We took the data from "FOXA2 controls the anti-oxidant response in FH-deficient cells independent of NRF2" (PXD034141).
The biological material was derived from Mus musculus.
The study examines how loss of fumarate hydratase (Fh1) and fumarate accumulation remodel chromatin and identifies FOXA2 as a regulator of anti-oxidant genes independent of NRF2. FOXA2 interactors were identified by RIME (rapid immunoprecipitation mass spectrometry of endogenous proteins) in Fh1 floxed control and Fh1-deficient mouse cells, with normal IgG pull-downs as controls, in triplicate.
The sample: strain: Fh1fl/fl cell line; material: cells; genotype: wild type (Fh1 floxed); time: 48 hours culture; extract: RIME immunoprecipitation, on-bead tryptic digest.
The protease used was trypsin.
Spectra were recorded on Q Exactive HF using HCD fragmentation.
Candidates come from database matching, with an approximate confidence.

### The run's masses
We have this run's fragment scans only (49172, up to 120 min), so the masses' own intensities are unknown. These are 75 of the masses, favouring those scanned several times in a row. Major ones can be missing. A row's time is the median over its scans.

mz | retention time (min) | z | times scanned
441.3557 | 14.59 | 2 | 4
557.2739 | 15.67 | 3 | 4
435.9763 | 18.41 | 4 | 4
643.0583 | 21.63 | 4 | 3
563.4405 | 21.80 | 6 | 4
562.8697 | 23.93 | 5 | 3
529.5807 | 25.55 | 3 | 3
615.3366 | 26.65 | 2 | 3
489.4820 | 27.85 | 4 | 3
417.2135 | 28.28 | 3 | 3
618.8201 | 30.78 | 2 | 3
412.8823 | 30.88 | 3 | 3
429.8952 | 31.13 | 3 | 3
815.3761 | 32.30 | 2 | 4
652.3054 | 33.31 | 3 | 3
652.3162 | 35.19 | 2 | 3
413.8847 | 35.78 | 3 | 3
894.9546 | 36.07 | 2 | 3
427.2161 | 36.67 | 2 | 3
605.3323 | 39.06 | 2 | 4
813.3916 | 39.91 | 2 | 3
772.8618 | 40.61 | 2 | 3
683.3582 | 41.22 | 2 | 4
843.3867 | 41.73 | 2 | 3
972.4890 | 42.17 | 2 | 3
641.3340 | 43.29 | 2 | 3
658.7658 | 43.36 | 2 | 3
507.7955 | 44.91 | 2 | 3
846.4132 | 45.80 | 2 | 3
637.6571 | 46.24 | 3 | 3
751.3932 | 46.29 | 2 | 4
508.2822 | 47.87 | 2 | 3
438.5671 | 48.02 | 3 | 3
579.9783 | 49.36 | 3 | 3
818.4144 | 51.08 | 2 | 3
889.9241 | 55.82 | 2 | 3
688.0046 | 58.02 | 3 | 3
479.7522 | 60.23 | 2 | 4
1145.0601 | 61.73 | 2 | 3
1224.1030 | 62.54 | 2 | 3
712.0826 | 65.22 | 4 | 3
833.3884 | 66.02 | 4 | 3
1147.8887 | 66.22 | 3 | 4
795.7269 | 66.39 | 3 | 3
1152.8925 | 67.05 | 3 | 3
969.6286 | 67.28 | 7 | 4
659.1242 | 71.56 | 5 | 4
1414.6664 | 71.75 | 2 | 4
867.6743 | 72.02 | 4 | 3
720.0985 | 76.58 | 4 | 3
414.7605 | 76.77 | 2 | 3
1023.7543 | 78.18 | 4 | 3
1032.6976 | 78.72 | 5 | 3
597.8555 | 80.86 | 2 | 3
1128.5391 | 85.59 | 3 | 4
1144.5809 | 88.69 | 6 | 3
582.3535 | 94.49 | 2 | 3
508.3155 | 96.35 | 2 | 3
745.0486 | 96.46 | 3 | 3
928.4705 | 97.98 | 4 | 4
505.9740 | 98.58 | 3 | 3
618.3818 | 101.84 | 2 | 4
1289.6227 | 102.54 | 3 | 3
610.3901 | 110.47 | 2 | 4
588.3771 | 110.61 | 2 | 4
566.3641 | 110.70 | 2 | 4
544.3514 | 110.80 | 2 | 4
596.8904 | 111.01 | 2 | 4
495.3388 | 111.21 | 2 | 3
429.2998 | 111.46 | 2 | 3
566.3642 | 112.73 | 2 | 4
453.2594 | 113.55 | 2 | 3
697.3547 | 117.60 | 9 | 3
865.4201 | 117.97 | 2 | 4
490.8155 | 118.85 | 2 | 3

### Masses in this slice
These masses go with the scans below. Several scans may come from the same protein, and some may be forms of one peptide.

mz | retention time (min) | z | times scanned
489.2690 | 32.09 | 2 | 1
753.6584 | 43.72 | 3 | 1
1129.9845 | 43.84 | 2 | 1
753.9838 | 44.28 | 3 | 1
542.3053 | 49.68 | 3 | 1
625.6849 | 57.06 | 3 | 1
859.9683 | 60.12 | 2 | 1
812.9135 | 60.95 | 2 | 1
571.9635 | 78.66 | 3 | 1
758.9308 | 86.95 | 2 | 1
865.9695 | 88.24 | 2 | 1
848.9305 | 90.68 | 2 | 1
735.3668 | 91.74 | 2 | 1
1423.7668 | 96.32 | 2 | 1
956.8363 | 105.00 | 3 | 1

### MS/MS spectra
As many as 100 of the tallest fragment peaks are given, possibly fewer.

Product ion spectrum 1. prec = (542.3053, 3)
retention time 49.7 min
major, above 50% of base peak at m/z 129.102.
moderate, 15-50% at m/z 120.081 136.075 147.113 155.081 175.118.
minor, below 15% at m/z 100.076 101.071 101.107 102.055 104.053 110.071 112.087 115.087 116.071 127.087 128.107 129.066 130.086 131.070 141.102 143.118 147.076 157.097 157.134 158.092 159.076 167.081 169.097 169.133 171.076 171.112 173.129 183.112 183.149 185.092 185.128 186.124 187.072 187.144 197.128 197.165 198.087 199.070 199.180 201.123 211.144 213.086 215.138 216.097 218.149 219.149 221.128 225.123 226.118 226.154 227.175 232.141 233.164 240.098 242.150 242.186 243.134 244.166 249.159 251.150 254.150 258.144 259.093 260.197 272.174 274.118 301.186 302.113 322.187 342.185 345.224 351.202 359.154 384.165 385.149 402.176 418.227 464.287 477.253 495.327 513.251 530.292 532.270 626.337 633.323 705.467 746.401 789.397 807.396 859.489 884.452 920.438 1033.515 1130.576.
Fragment matches:
175.118: y1
513.251: y4
626.337: y5
789.397: y6
920.438: y7
1033.515: y8
1130.576: y9
242.186: b2
495.327: b5
705.467: b7
158.092: y1-NH3
101.107: a1
254.150: internal-PGV
342.185: internal-PIM
351.202: internal-PGVP
464.287: internal-PGVPI
104.053: imm. M
110.071: imm. H
112.087: imm. R-NH3
136.075: imm. Y
Candidate: KIPGVPIMYLSNHR
P(correct): 99%

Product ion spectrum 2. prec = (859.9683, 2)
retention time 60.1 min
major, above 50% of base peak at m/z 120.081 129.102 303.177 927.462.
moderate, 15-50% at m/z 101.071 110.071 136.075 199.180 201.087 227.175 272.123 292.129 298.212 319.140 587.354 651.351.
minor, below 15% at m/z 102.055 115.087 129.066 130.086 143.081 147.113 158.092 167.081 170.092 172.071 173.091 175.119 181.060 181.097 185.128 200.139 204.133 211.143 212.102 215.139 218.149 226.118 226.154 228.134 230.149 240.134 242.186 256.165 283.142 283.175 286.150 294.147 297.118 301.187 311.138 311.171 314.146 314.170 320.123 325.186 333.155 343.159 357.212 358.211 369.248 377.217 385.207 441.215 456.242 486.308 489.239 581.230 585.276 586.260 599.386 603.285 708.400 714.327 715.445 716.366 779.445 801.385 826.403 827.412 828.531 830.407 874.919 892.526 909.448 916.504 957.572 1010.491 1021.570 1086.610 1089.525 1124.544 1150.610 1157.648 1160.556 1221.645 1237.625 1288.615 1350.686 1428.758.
Fragment matches:
147.113: y1
294.147: y2
441.215: y3
651.351: y5
779.445: y6
892.526: y7
1021.570: y8
1150.610: y9
1221.645: y10
1350.686: y11
227.175: b2
298.212: b3
369.248: b4
827.412: b8
129.102: y1-H2O
130.086: y1-NH3
230.149: y2-CH4SO
377.217: y3-CH4SO
587.354: y5-CH4SO
715.445: y6-CH4SO
828.531: y7-CH4SO
957.572: y8-CH4SO
1086.610: y9-CH4SO
1157.648: y10-CH4SO
1428.758: y13-CH4SO
199.180: a2
256.165: internal-LAA
272.123: internal-AAE
343.159: internal-AAEA
358.211: internal-PLF
385.207: internal-LAAE
486.308: internal-KPLF
102.055: imm. E
120.081: imm. F
Candidate: LLAAEAEELKPLFM(ox)K
P(correct): 99%

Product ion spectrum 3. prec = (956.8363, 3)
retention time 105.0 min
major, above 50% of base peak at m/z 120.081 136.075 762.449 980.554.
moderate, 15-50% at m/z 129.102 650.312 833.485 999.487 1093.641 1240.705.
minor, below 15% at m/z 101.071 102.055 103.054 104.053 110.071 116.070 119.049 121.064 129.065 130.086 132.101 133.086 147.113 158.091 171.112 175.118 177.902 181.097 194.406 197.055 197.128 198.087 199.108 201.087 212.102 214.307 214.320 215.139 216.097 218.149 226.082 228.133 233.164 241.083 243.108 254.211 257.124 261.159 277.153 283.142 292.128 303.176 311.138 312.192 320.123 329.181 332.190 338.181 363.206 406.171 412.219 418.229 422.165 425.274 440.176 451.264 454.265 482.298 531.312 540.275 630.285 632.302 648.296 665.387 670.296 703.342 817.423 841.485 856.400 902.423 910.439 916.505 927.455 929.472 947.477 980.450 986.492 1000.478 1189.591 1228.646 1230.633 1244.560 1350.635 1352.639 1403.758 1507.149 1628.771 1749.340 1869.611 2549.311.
Fragment matches:
175.118: y1
338.181: y2
451.264: y3
762.449: y6
833.485: y7
980.554: y8
1093.641: y9
1240.705: y10
1403.758: y11
440.176: b4
650.312: b6
947.477: b9
1352.639: b12
158.091: y1-NH3
2549.311: y21-NH3
422.165: b4-H2O
632.302: b6-H2O
929.472: b9-H2O
171.112: internal-PT-CO
181.097: internal-PT-H2O
197.128: internal-TL-H2O
199.108: internal-PT
215.139: internal-TL
233.164: internal-FL-CO
243.108: internal-NQ
261.159: internal-FL
277.153: internal-YL
283.142: internal-YF-CO
292.128: internal-QY
311.138: internal-YF
312.192: internal-LPT
406.171: internal-NQY
412.219: internal-PTVN
425.274: internal-PTLI
540.275: internal-PTVNQ
703.342: internal-PTVNQY
101.071: imm. Q
120.081: imm. F
136.075: imm. Y
Candidate: SSKDPLPTVNQYLYFLFAPTLIYR plus a sodium ion in place of a proton (+21.982 Da), site not determined
P(correct): 90%

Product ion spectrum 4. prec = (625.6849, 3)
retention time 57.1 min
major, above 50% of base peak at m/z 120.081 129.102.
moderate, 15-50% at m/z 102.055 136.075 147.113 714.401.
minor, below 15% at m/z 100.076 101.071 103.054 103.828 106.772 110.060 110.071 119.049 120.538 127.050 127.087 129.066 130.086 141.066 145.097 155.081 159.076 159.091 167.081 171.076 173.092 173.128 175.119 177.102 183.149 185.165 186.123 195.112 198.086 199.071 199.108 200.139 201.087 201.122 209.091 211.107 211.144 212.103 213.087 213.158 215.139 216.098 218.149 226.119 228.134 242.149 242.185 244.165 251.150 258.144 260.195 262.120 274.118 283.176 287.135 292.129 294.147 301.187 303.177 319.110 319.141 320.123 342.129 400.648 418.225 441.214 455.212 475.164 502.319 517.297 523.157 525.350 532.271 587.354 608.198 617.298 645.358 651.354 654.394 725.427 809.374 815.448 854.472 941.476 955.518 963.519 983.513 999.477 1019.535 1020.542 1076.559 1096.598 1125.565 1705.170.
Against scan 2, this peptide measures about 156.11 Da heavier. The peaks in common include that scan's y1, y2, y3 and y5. Moved by the same mass: scan 2's b4 to 525.350 (b5 here), b8 to 983.513 (b9 here).
Fragment matches:
147.113: y1
294.147: y2
441.214: y3
651.354: y5
525.350: b5
654.394: b6
725.427: b7
854.472: b8
983.513: b9
1096.598: b10
129.102: y1-H2O
130.086: y1-NH3
587.354: y5-CH4SO
127.087: b2-NH3^2+
955.518: a9
102.055: imm. E
120.081: imm. F
Candidate: RLLAAEAEELKPLFM(ox)K
P(correct): 99%

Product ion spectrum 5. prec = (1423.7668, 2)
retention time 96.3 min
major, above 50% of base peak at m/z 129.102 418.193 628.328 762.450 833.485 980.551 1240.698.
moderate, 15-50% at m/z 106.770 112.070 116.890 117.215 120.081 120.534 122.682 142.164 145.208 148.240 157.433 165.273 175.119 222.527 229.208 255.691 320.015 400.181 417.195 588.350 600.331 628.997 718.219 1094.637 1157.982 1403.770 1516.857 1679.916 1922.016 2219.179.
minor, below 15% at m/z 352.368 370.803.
Against scan 3, the neutral mass is about 21.97 Da lighter. Recurring here: scan 3's y1, y6, y7, y8, y10 and y11.
Fragment matches:
175.119: y1
762.450: y6
833.485: y7
980.551: y8
1240.698: y10
1403.770: y11
1516.857: y12
1679.916: y13
1922.016: y15
2219.179: y18
418.193: b4
628.328: b6
400.181: b4-H2O
600.331: a6
120.081: imm. F
Candidate: SSKDPLPTVNQYLYFLFAPTLIYR
P(correct): 90%

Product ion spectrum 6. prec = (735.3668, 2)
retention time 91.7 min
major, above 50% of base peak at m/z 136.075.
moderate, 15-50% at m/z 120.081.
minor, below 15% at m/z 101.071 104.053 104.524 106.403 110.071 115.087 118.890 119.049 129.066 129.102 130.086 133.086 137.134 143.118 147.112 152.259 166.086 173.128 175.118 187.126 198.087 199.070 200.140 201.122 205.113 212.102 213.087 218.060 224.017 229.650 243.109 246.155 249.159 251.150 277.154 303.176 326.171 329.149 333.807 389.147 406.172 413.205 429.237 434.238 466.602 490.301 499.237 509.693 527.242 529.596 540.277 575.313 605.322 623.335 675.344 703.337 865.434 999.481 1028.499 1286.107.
Fragment matches:
166.086: y1
329.149: y2
213.087: b2
326.171: b3
623.335: b6
865.434: b8
1028.499: b9
605.322: b6-H2O
173.128: internal-TV-CO
201.122: internal-TV
243.109: internal-NQ
249.159: internal-YL-CO
277.154: internal-YL
406.172: internal-NQY
540.277: internal-PTVNQ
703.337: internal-PTVNQY
101.071: imm. Q
120.081: imm. F
136.075: imm. Y
Candidate: DPLPTVNQYLYF
P(correct): 99%

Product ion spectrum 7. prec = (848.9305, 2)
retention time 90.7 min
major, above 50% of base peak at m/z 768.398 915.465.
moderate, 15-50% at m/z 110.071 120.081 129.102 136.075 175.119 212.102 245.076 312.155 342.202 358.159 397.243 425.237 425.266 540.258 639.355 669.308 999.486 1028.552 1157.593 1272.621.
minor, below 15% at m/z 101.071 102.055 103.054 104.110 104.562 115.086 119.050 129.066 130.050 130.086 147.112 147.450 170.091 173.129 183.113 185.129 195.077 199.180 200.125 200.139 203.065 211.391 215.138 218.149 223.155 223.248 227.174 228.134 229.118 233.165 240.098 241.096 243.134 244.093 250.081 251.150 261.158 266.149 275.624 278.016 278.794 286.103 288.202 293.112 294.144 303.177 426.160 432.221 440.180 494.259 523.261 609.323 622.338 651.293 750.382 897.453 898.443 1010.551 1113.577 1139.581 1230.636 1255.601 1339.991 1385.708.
Fragment matches:
175.119: y1
288.202: y2
425.266: y3
639.355: y5
768.398: y6
915.465: y7
1028.552: y8
1385.708: y11
312.155: b3
425.237: b4
540.258: b5
669.308: b6
523.261: y4-NH3
622.338: y5-NH3
750.382: y6-H2O
897.453: y7-H2O
898.443: y7-NH3
1010.551: y8-H2O
1255.601: y10-NH3
294.144: b3-H2O
651.293: b6-H2O
397.243: a4
199.180: internal-LL-CO
215.138: internal-EL-CO
223.155: internal-HI-CO
227.174: internal-LL
229.118: internal-LD
233.165: internal-LF-CO
243.134: internal-EL
245.076: internal-DE
251.150: internal-HI
261.158: internal-LF
342.202: internal-LLD
358.159: internal-LDE
101.071: imm. Q
102.055: imm. E
110.071: imm. H
120.081: imm. F
Candidate: (pyro)-QSLLDELFEVDHIR
P(correct): 99%

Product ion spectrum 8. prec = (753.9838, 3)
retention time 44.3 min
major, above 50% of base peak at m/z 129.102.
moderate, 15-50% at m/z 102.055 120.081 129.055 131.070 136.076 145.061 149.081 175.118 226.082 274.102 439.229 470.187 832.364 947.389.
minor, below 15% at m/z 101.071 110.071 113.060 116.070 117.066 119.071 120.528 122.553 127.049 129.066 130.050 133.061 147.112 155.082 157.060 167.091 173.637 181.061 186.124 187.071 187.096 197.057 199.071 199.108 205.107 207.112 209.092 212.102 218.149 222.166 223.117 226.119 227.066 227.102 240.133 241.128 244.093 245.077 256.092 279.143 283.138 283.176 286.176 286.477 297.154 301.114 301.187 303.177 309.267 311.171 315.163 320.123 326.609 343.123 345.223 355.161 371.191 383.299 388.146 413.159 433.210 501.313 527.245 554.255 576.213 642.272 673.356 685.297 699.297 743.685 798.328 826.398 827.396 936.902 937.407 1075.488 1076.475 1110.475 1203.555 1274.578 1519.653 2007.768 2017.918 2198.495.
Fragment matches:
175.118: y1
439.229: y3
554.255: y4
685.297: y5
832.364: y6
947.389: y7
1075.488: y8
1203.555: y9
1274.578: y10
936.902: y15^2+
145.061: b2
274.102: b3
388.146: b4
127.049: b2-H2O
256.092: b3-H2O
117.066: a2
301.114: internal-GEN
355.161: internal-PEQ
470.187: internal-ENPE
101.071: imm. Q
102.055: imm. E
120.081: imm. F
136.076: imm. Y
937.407: y15^2+ iso1
Candidate: SGENPEQDEAQKN(deam)FMDTYR
P(correct): 99%

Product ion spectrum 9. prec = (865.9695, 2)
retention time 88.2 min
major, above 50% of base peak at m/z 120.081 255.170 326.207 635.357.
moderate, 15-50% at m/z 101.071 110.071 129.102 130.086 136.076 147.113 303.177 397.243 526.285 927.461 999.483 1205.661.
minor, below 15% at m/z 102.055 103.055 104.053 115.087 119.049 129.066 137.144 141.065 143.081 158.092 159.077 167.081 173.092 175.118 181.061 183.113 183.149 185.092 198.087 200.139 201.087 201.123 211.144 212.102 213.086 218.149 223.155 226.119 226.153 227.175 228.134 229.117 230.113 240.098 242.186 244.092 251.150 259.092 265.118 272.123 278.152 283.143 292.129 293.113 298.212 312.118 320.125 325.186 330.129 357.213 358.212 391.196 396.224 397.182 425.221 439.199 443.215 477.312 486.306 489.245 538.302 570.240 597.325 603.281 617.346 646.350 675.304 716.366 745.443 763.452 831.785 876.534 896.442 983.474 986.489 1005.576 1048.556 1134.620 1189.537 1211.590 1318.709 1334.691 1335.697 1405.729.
Fragment matches:
147.113: y1
278.152: y2
425.221: y3
538.302: y4
635.357: y5
763.452: y6
876.534: y7
1005.576: y8
1134.620: y9
1205.661: y10
1334.691: y11
1405.729: y12
255.170: b2
326.207: b3
397.243: b4
526.285: b5
597.325: b6
129.102: y1-H2O
130.086: y1-NH3
227.175: a2
298.212: a3
115.087: internal-AA-CO
143.081: internal-AA
173.092: internal-AE-CO
183.149: internal-PL-CO
201.087: internal-AE
211.144: internal-PL
226.153: internal-KP
242.186: internal-LK
259.092: internal-EE
272.123: internal-AAE
312.118: internal-EAE-H2O
330.129: internal-EAE
358.212: internal-PLF
443.215: internal-AEEL
486.306: internal-KPLF
102.055: imm. E
104.053: imm. M
120.081: imm. F
1335.697: y11 iso1
Candidate: (fo)-LLAAEAEELKPLFMK
P(correct): 90%

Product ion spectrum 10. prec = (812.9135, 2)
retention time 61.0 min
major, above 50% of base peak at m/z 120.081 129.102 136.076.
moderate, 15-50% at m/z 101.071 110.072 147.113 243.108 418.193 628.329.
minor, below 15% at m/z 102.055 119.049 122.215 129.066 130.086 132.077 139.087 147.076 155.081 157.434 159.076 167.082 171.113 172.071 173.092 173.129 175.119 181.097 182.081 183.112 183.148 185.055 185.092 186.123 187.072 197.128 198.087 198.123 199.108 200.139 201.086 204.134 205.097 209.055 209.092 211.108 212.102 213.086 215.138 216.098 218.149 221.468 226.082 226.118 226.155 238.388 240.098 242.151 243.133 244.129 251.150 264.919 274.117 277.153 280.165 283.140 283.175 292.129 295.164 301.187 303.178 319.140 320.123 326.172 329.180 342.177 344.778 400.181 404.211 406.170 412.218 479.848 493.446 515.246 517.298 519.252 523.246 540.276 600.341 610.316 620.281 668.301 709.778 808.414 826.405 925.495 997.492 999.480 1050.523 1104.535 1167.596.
Compared with scan 5, the neutral mass is about 1221.71 Da lighter. Shared peaks include scan 5's b4 and b6. Shifted by that mass: scan 5's y18 to 997.492 (y8 here).
Fragment matches:
182.081: y1
295.164: y2
997.492: y8
418.193: b4
515.246: b5
628.329: b6
925.495: b9
1167.596: b11
277.153: y2-H2O
400.181: b4-H2O
610.316: b6-H2O
808.414: b8-H2O
147.076: a2
101.071: imm. Q
136.076: imm. Y
Candidate: SSKDPLPTVNQYLY
P(correct): 99%

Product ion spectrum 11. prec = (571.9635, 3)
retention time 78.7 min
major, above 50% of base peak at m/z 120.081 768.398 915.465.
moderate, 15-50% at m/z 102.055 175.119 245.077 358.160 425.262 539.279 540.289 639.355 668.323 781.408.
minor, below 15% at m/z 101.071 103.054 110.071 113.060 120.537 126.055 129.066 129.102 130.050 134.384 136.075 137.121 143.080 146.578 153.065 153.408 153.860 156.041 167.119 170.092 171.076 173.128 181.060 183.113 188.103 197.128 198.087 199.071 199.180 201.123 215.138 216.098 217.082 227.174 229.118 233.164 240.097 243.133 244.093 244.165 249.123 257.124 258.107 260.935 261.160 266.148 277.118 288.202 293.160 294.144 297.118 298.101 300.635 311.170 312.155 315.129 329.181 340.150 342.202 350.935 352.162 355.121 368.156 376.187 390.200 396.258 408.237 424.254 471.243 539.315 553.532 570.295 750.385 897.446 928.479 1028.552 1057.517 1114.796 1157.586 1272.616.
Relative to scan 7, this peptide measures about 17.02 Da heavier. Recurring here: that scan's y1, y2, y3, y5, y6, y7 and y8. Shifted by that mass: scan 7's b3 to 329.181.
Fragment matches:
175.119: y1
288.202: y2
425.262: y3
540.289: y4
639.355: y5
768.398: y6
915.465: y7
1028.552: y8
1157.586: y9
1272.616: y10
216.098: b2
329.181: b3
408.237: y3-NH3
750.385: y6-H2O
376.187: y6-NH3^2+
570.295: y9-H2O^2+
198.087: b2-H2O
199.071: b2-NH3
311.170: b3-H2O
312.155: b3-NH3
424.254: b4-H2O
539.279: b5-H2O
668.323: b6-H2O
781.408: b7-H2O
928.479: b8-H2O
1057.517: b9-H2O
101.071: a1
188.103: a2
173.128: internal-SL-CO
183.113: internal-SL-H2O
199.180: internal-LL-CO
201.123: internal-SL
215.138: internal-EL-CO
217.082: internal-DE-CO
227.174: internal-LL
229.118: internal-LD
233.164: internal-LF-CO
243.133: internal-EL
245.077: internal-DE
249.123: internal-FE-CO
261.160: internal-LF
277.118: internal-FE
340.150: internal-LDE-H2O
342.202: internal-LLD
352.162: internal-VDH
358.160: internal-LDE
390.200: internal-ELF
471.243: internal-LLDE
102.055: imm. E
110.071: imm. H
120.081: imm. F
Candidate: QSLLDELFEVDHIR
P(correct): 99%

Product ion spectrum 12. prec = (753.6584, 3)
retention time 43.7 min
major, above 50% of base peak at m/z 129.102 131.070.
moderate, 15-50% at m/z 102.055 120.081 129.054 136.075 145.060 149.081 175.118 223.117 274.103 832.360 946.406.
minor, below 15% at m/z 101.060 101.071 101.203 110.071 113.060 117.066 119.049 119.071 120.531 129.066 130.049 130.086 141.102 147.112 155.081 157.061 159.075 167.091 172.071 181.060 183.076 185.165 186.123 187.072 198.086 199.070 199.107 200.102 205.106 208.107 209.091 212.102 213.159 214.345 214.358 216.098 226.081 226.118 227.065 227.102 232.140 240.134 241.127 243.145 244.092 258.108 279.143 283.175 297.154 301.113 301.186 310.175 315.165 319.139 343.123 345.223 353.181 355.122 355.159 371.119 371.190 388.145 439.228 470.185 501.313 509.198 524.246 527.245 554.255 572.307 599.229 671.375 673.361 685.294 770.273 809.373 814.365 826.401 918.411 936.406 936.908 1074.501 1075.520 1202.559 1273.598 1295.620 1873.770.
Relative to scan 8, this peptide measures about 0.98 Da lighter. The peaks in common include that scan's b2, b3, b4, y1, y3, y4, y5 and y6. Shifted by that mass, divided by the ion's charge: scan 8's y7 to 946.406, y8 to 1074.501, y9 to 1202.559, y10 to 1273.598, y15^2+ to 936.406.
Fragment matches:
175.118: y1
439.228: y3
554.255: y4
685.294: y5
832.360: y6
946.406: y7
1074.501: y8
1202.559: y9
1273.598: y10
936.406: y15^2+
145.060: b2
274.103: b3
388.145: b4
371.119: b4-NH3
117.066: a2
301.113: internal-GEN
355.159: internal-PEQ
470.185: internal-ENPE
599.229: internal-PEQDE
101.071: imm. Q
102.055: imm. E
120.081: imm. F
136.075: imm. Y
936.908: y15^2+ iso1
Candidate: SGENPEQDEAQKNFMDTYR
P(correct): 99%

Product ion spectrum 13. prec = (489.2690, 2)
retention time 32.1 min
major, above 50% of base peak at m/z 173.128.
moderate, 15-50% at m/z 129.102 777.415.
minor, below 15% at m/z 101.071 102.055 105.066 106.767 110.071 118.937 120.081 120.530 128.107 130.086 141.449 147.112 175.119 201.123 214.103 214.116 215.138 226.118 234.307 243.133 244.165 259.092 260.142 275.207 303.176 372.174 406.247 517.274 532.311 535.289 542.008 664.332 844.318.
Fragment matches:
147.112: y1
275.207: y2
406.247: y3
535.289: y4
664.332: y5
777.415: y6
201.123: b2
129.102: y1-H2O
130.086: y1-NH3
517.274: y4-H2O
173.128: a2
215.138: internal-LE-CO
243.133: internal-LE
259.092: internal-EE
260.142: internal-MK
372.174: internal-LEE
102.055: imm. E
Candidate: SILEEMKK
P(correct): 99%

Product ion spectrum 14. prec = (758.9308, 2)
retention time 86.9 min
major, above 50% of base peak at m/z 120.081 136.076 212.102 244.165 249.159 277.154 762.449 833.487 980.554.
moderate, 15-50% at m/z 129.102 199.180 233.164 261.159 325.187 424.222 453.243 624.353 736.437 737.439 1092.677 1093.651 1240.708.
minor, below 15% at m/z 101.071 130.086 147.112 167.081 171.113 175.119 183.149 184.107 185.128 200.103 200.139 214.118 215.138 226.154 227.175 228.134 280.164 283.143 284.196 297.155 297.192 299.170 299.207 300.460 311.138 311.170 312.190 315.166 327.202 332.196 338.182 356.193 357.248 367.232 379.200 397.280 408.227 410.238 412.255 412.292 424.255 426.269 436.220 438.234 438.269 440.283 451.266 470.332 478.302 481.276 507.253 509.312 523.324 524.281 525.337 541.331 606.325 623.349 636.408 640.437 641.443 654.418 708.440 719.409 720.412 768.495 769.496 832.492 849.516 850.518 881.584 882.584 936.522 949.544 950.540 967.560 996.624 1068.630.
Relative to scan 5, the neutral mass is about 1329.67 Da lighter. Recurring here: scan 5's y1, y6, y7, y8 and y10.
Fragment matches:
175.119: y1
338.182: y2
451.266: y3
762.449: y6
833.487: y7
980.554: y8
1240.708: y10
277.154: b2
424.222: b3
249.159: a2
199.180: internal-LI-CO
215.138: internal-TL
227.175: internal-LI
233.164: internal-FL-CO
261.159: internal-FL
283.143: internal-YF-CO
311.138: internal-YF
312.190: internal-PTL
332.196: internal-LFA
408.227: internal-FLF
120.081: imm. F
136.076: imm. Y
Candidate: LYFLFAPTLIYR
P(correct): 99%

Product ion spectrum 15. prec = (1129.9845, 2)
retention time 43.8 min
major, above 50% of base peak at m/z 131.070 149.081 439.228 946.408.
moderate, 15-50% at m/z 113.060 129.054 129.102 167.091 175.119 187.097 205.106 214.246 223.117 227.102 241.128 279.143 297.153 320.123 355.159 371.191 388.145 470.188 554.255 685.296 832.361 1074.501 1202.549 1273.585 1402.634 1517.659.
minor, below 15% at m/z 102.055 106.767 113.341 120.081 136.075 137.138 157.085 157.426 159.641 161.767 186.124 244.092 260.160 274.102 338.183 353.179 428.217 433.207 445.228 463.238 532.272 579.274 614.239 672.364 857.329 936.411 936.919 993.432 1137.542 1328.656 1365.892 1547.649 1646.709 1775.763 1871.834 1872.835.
Same neutral mass as scan 12, in a different charge state and at about the same time. The peaks in common include scan 12's y4, y5, y6, y7, y8, y9, y10 and y15^2+.
Fragment matches:
175.119: y1
338.183: y2
439.228: y3
554.255: y4
685.296: y5
832.361: y6
946.408: y7
1074.501: y8
1202.549: y9
1273.585: y10
1402.634: y11
1517.659: y12
1871.834: y15
936.411: y15^2+
993.432: y16^2+
274.102: b3
388.145: b4
614.239: b6
857.329: b8
355.159: internal-PEQ
470.188: internal-ENPE
102.055: imm. E
120.081: imm. F
136.075: imm. Y
936.919: y15^2+ iso1
1872.835: y15 iso1
Candidate: SGENPEQDEAQKNFMDTYR
P(correct): 99%

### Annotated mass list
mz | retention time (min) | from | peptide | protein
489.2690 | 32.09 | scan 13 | SILEEMKK | Soat1
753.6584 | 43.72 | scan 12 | SGENPEQDEAQKNFMDTYR | Soat1
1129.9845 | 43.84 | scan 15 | SGENPEQDEAQKNFMDTYR | Soat1
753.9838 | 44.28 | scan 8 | SGENPEQDEAQKN(deam)FMDTYR | Soat1
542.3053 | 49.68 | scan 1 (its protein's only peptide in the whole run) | KIPGVPIMYLSNHR | Fcf1 (rests on one peptide)
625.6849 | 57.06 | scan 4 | RLLAAEAEELKPLFM(ox)K | Soat1
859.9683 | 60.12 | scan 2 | LLAAEAEELKPLFM(ox)K | Soat1
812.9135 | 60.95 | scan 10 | SSKDPLPTVNQYLY | Soat1
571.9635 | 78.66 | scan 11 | QSLLDELFEVDHIR | Soat1
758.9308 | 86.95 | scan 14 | LYFLFAPTLIYR | Soat1
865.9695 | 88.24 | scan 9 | (fo)-LLAAEAEELKPLFMK | Soat1
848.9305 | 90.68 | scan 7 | (pyro)-QSLLDELFEVDHIR | Soat1
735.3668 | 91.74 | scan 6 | DPLPTVNQYLYF | Soat1
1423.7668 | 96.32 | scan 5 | SSKDPLPTVNQYLYFLFAPTLIYR | Soat1
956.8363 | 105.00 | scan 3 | SSKDPLPTVNQYLYFLFAPTLIYR with a sodium ion in place of a proton (+21.982 Da); the site is not settled | Soat1

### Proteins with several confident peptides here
- Scans 2, 3, 4, 5, 6, 7, 8, 9, 10, 11, 12, 13, 14 and 15: 9 peptides of Sterol O-acyltransferase 1 (Soat1, Q61263). These scans cover residues 10-28, 42-57, 88-95, 116-129 and 276-299 of its 540 residues.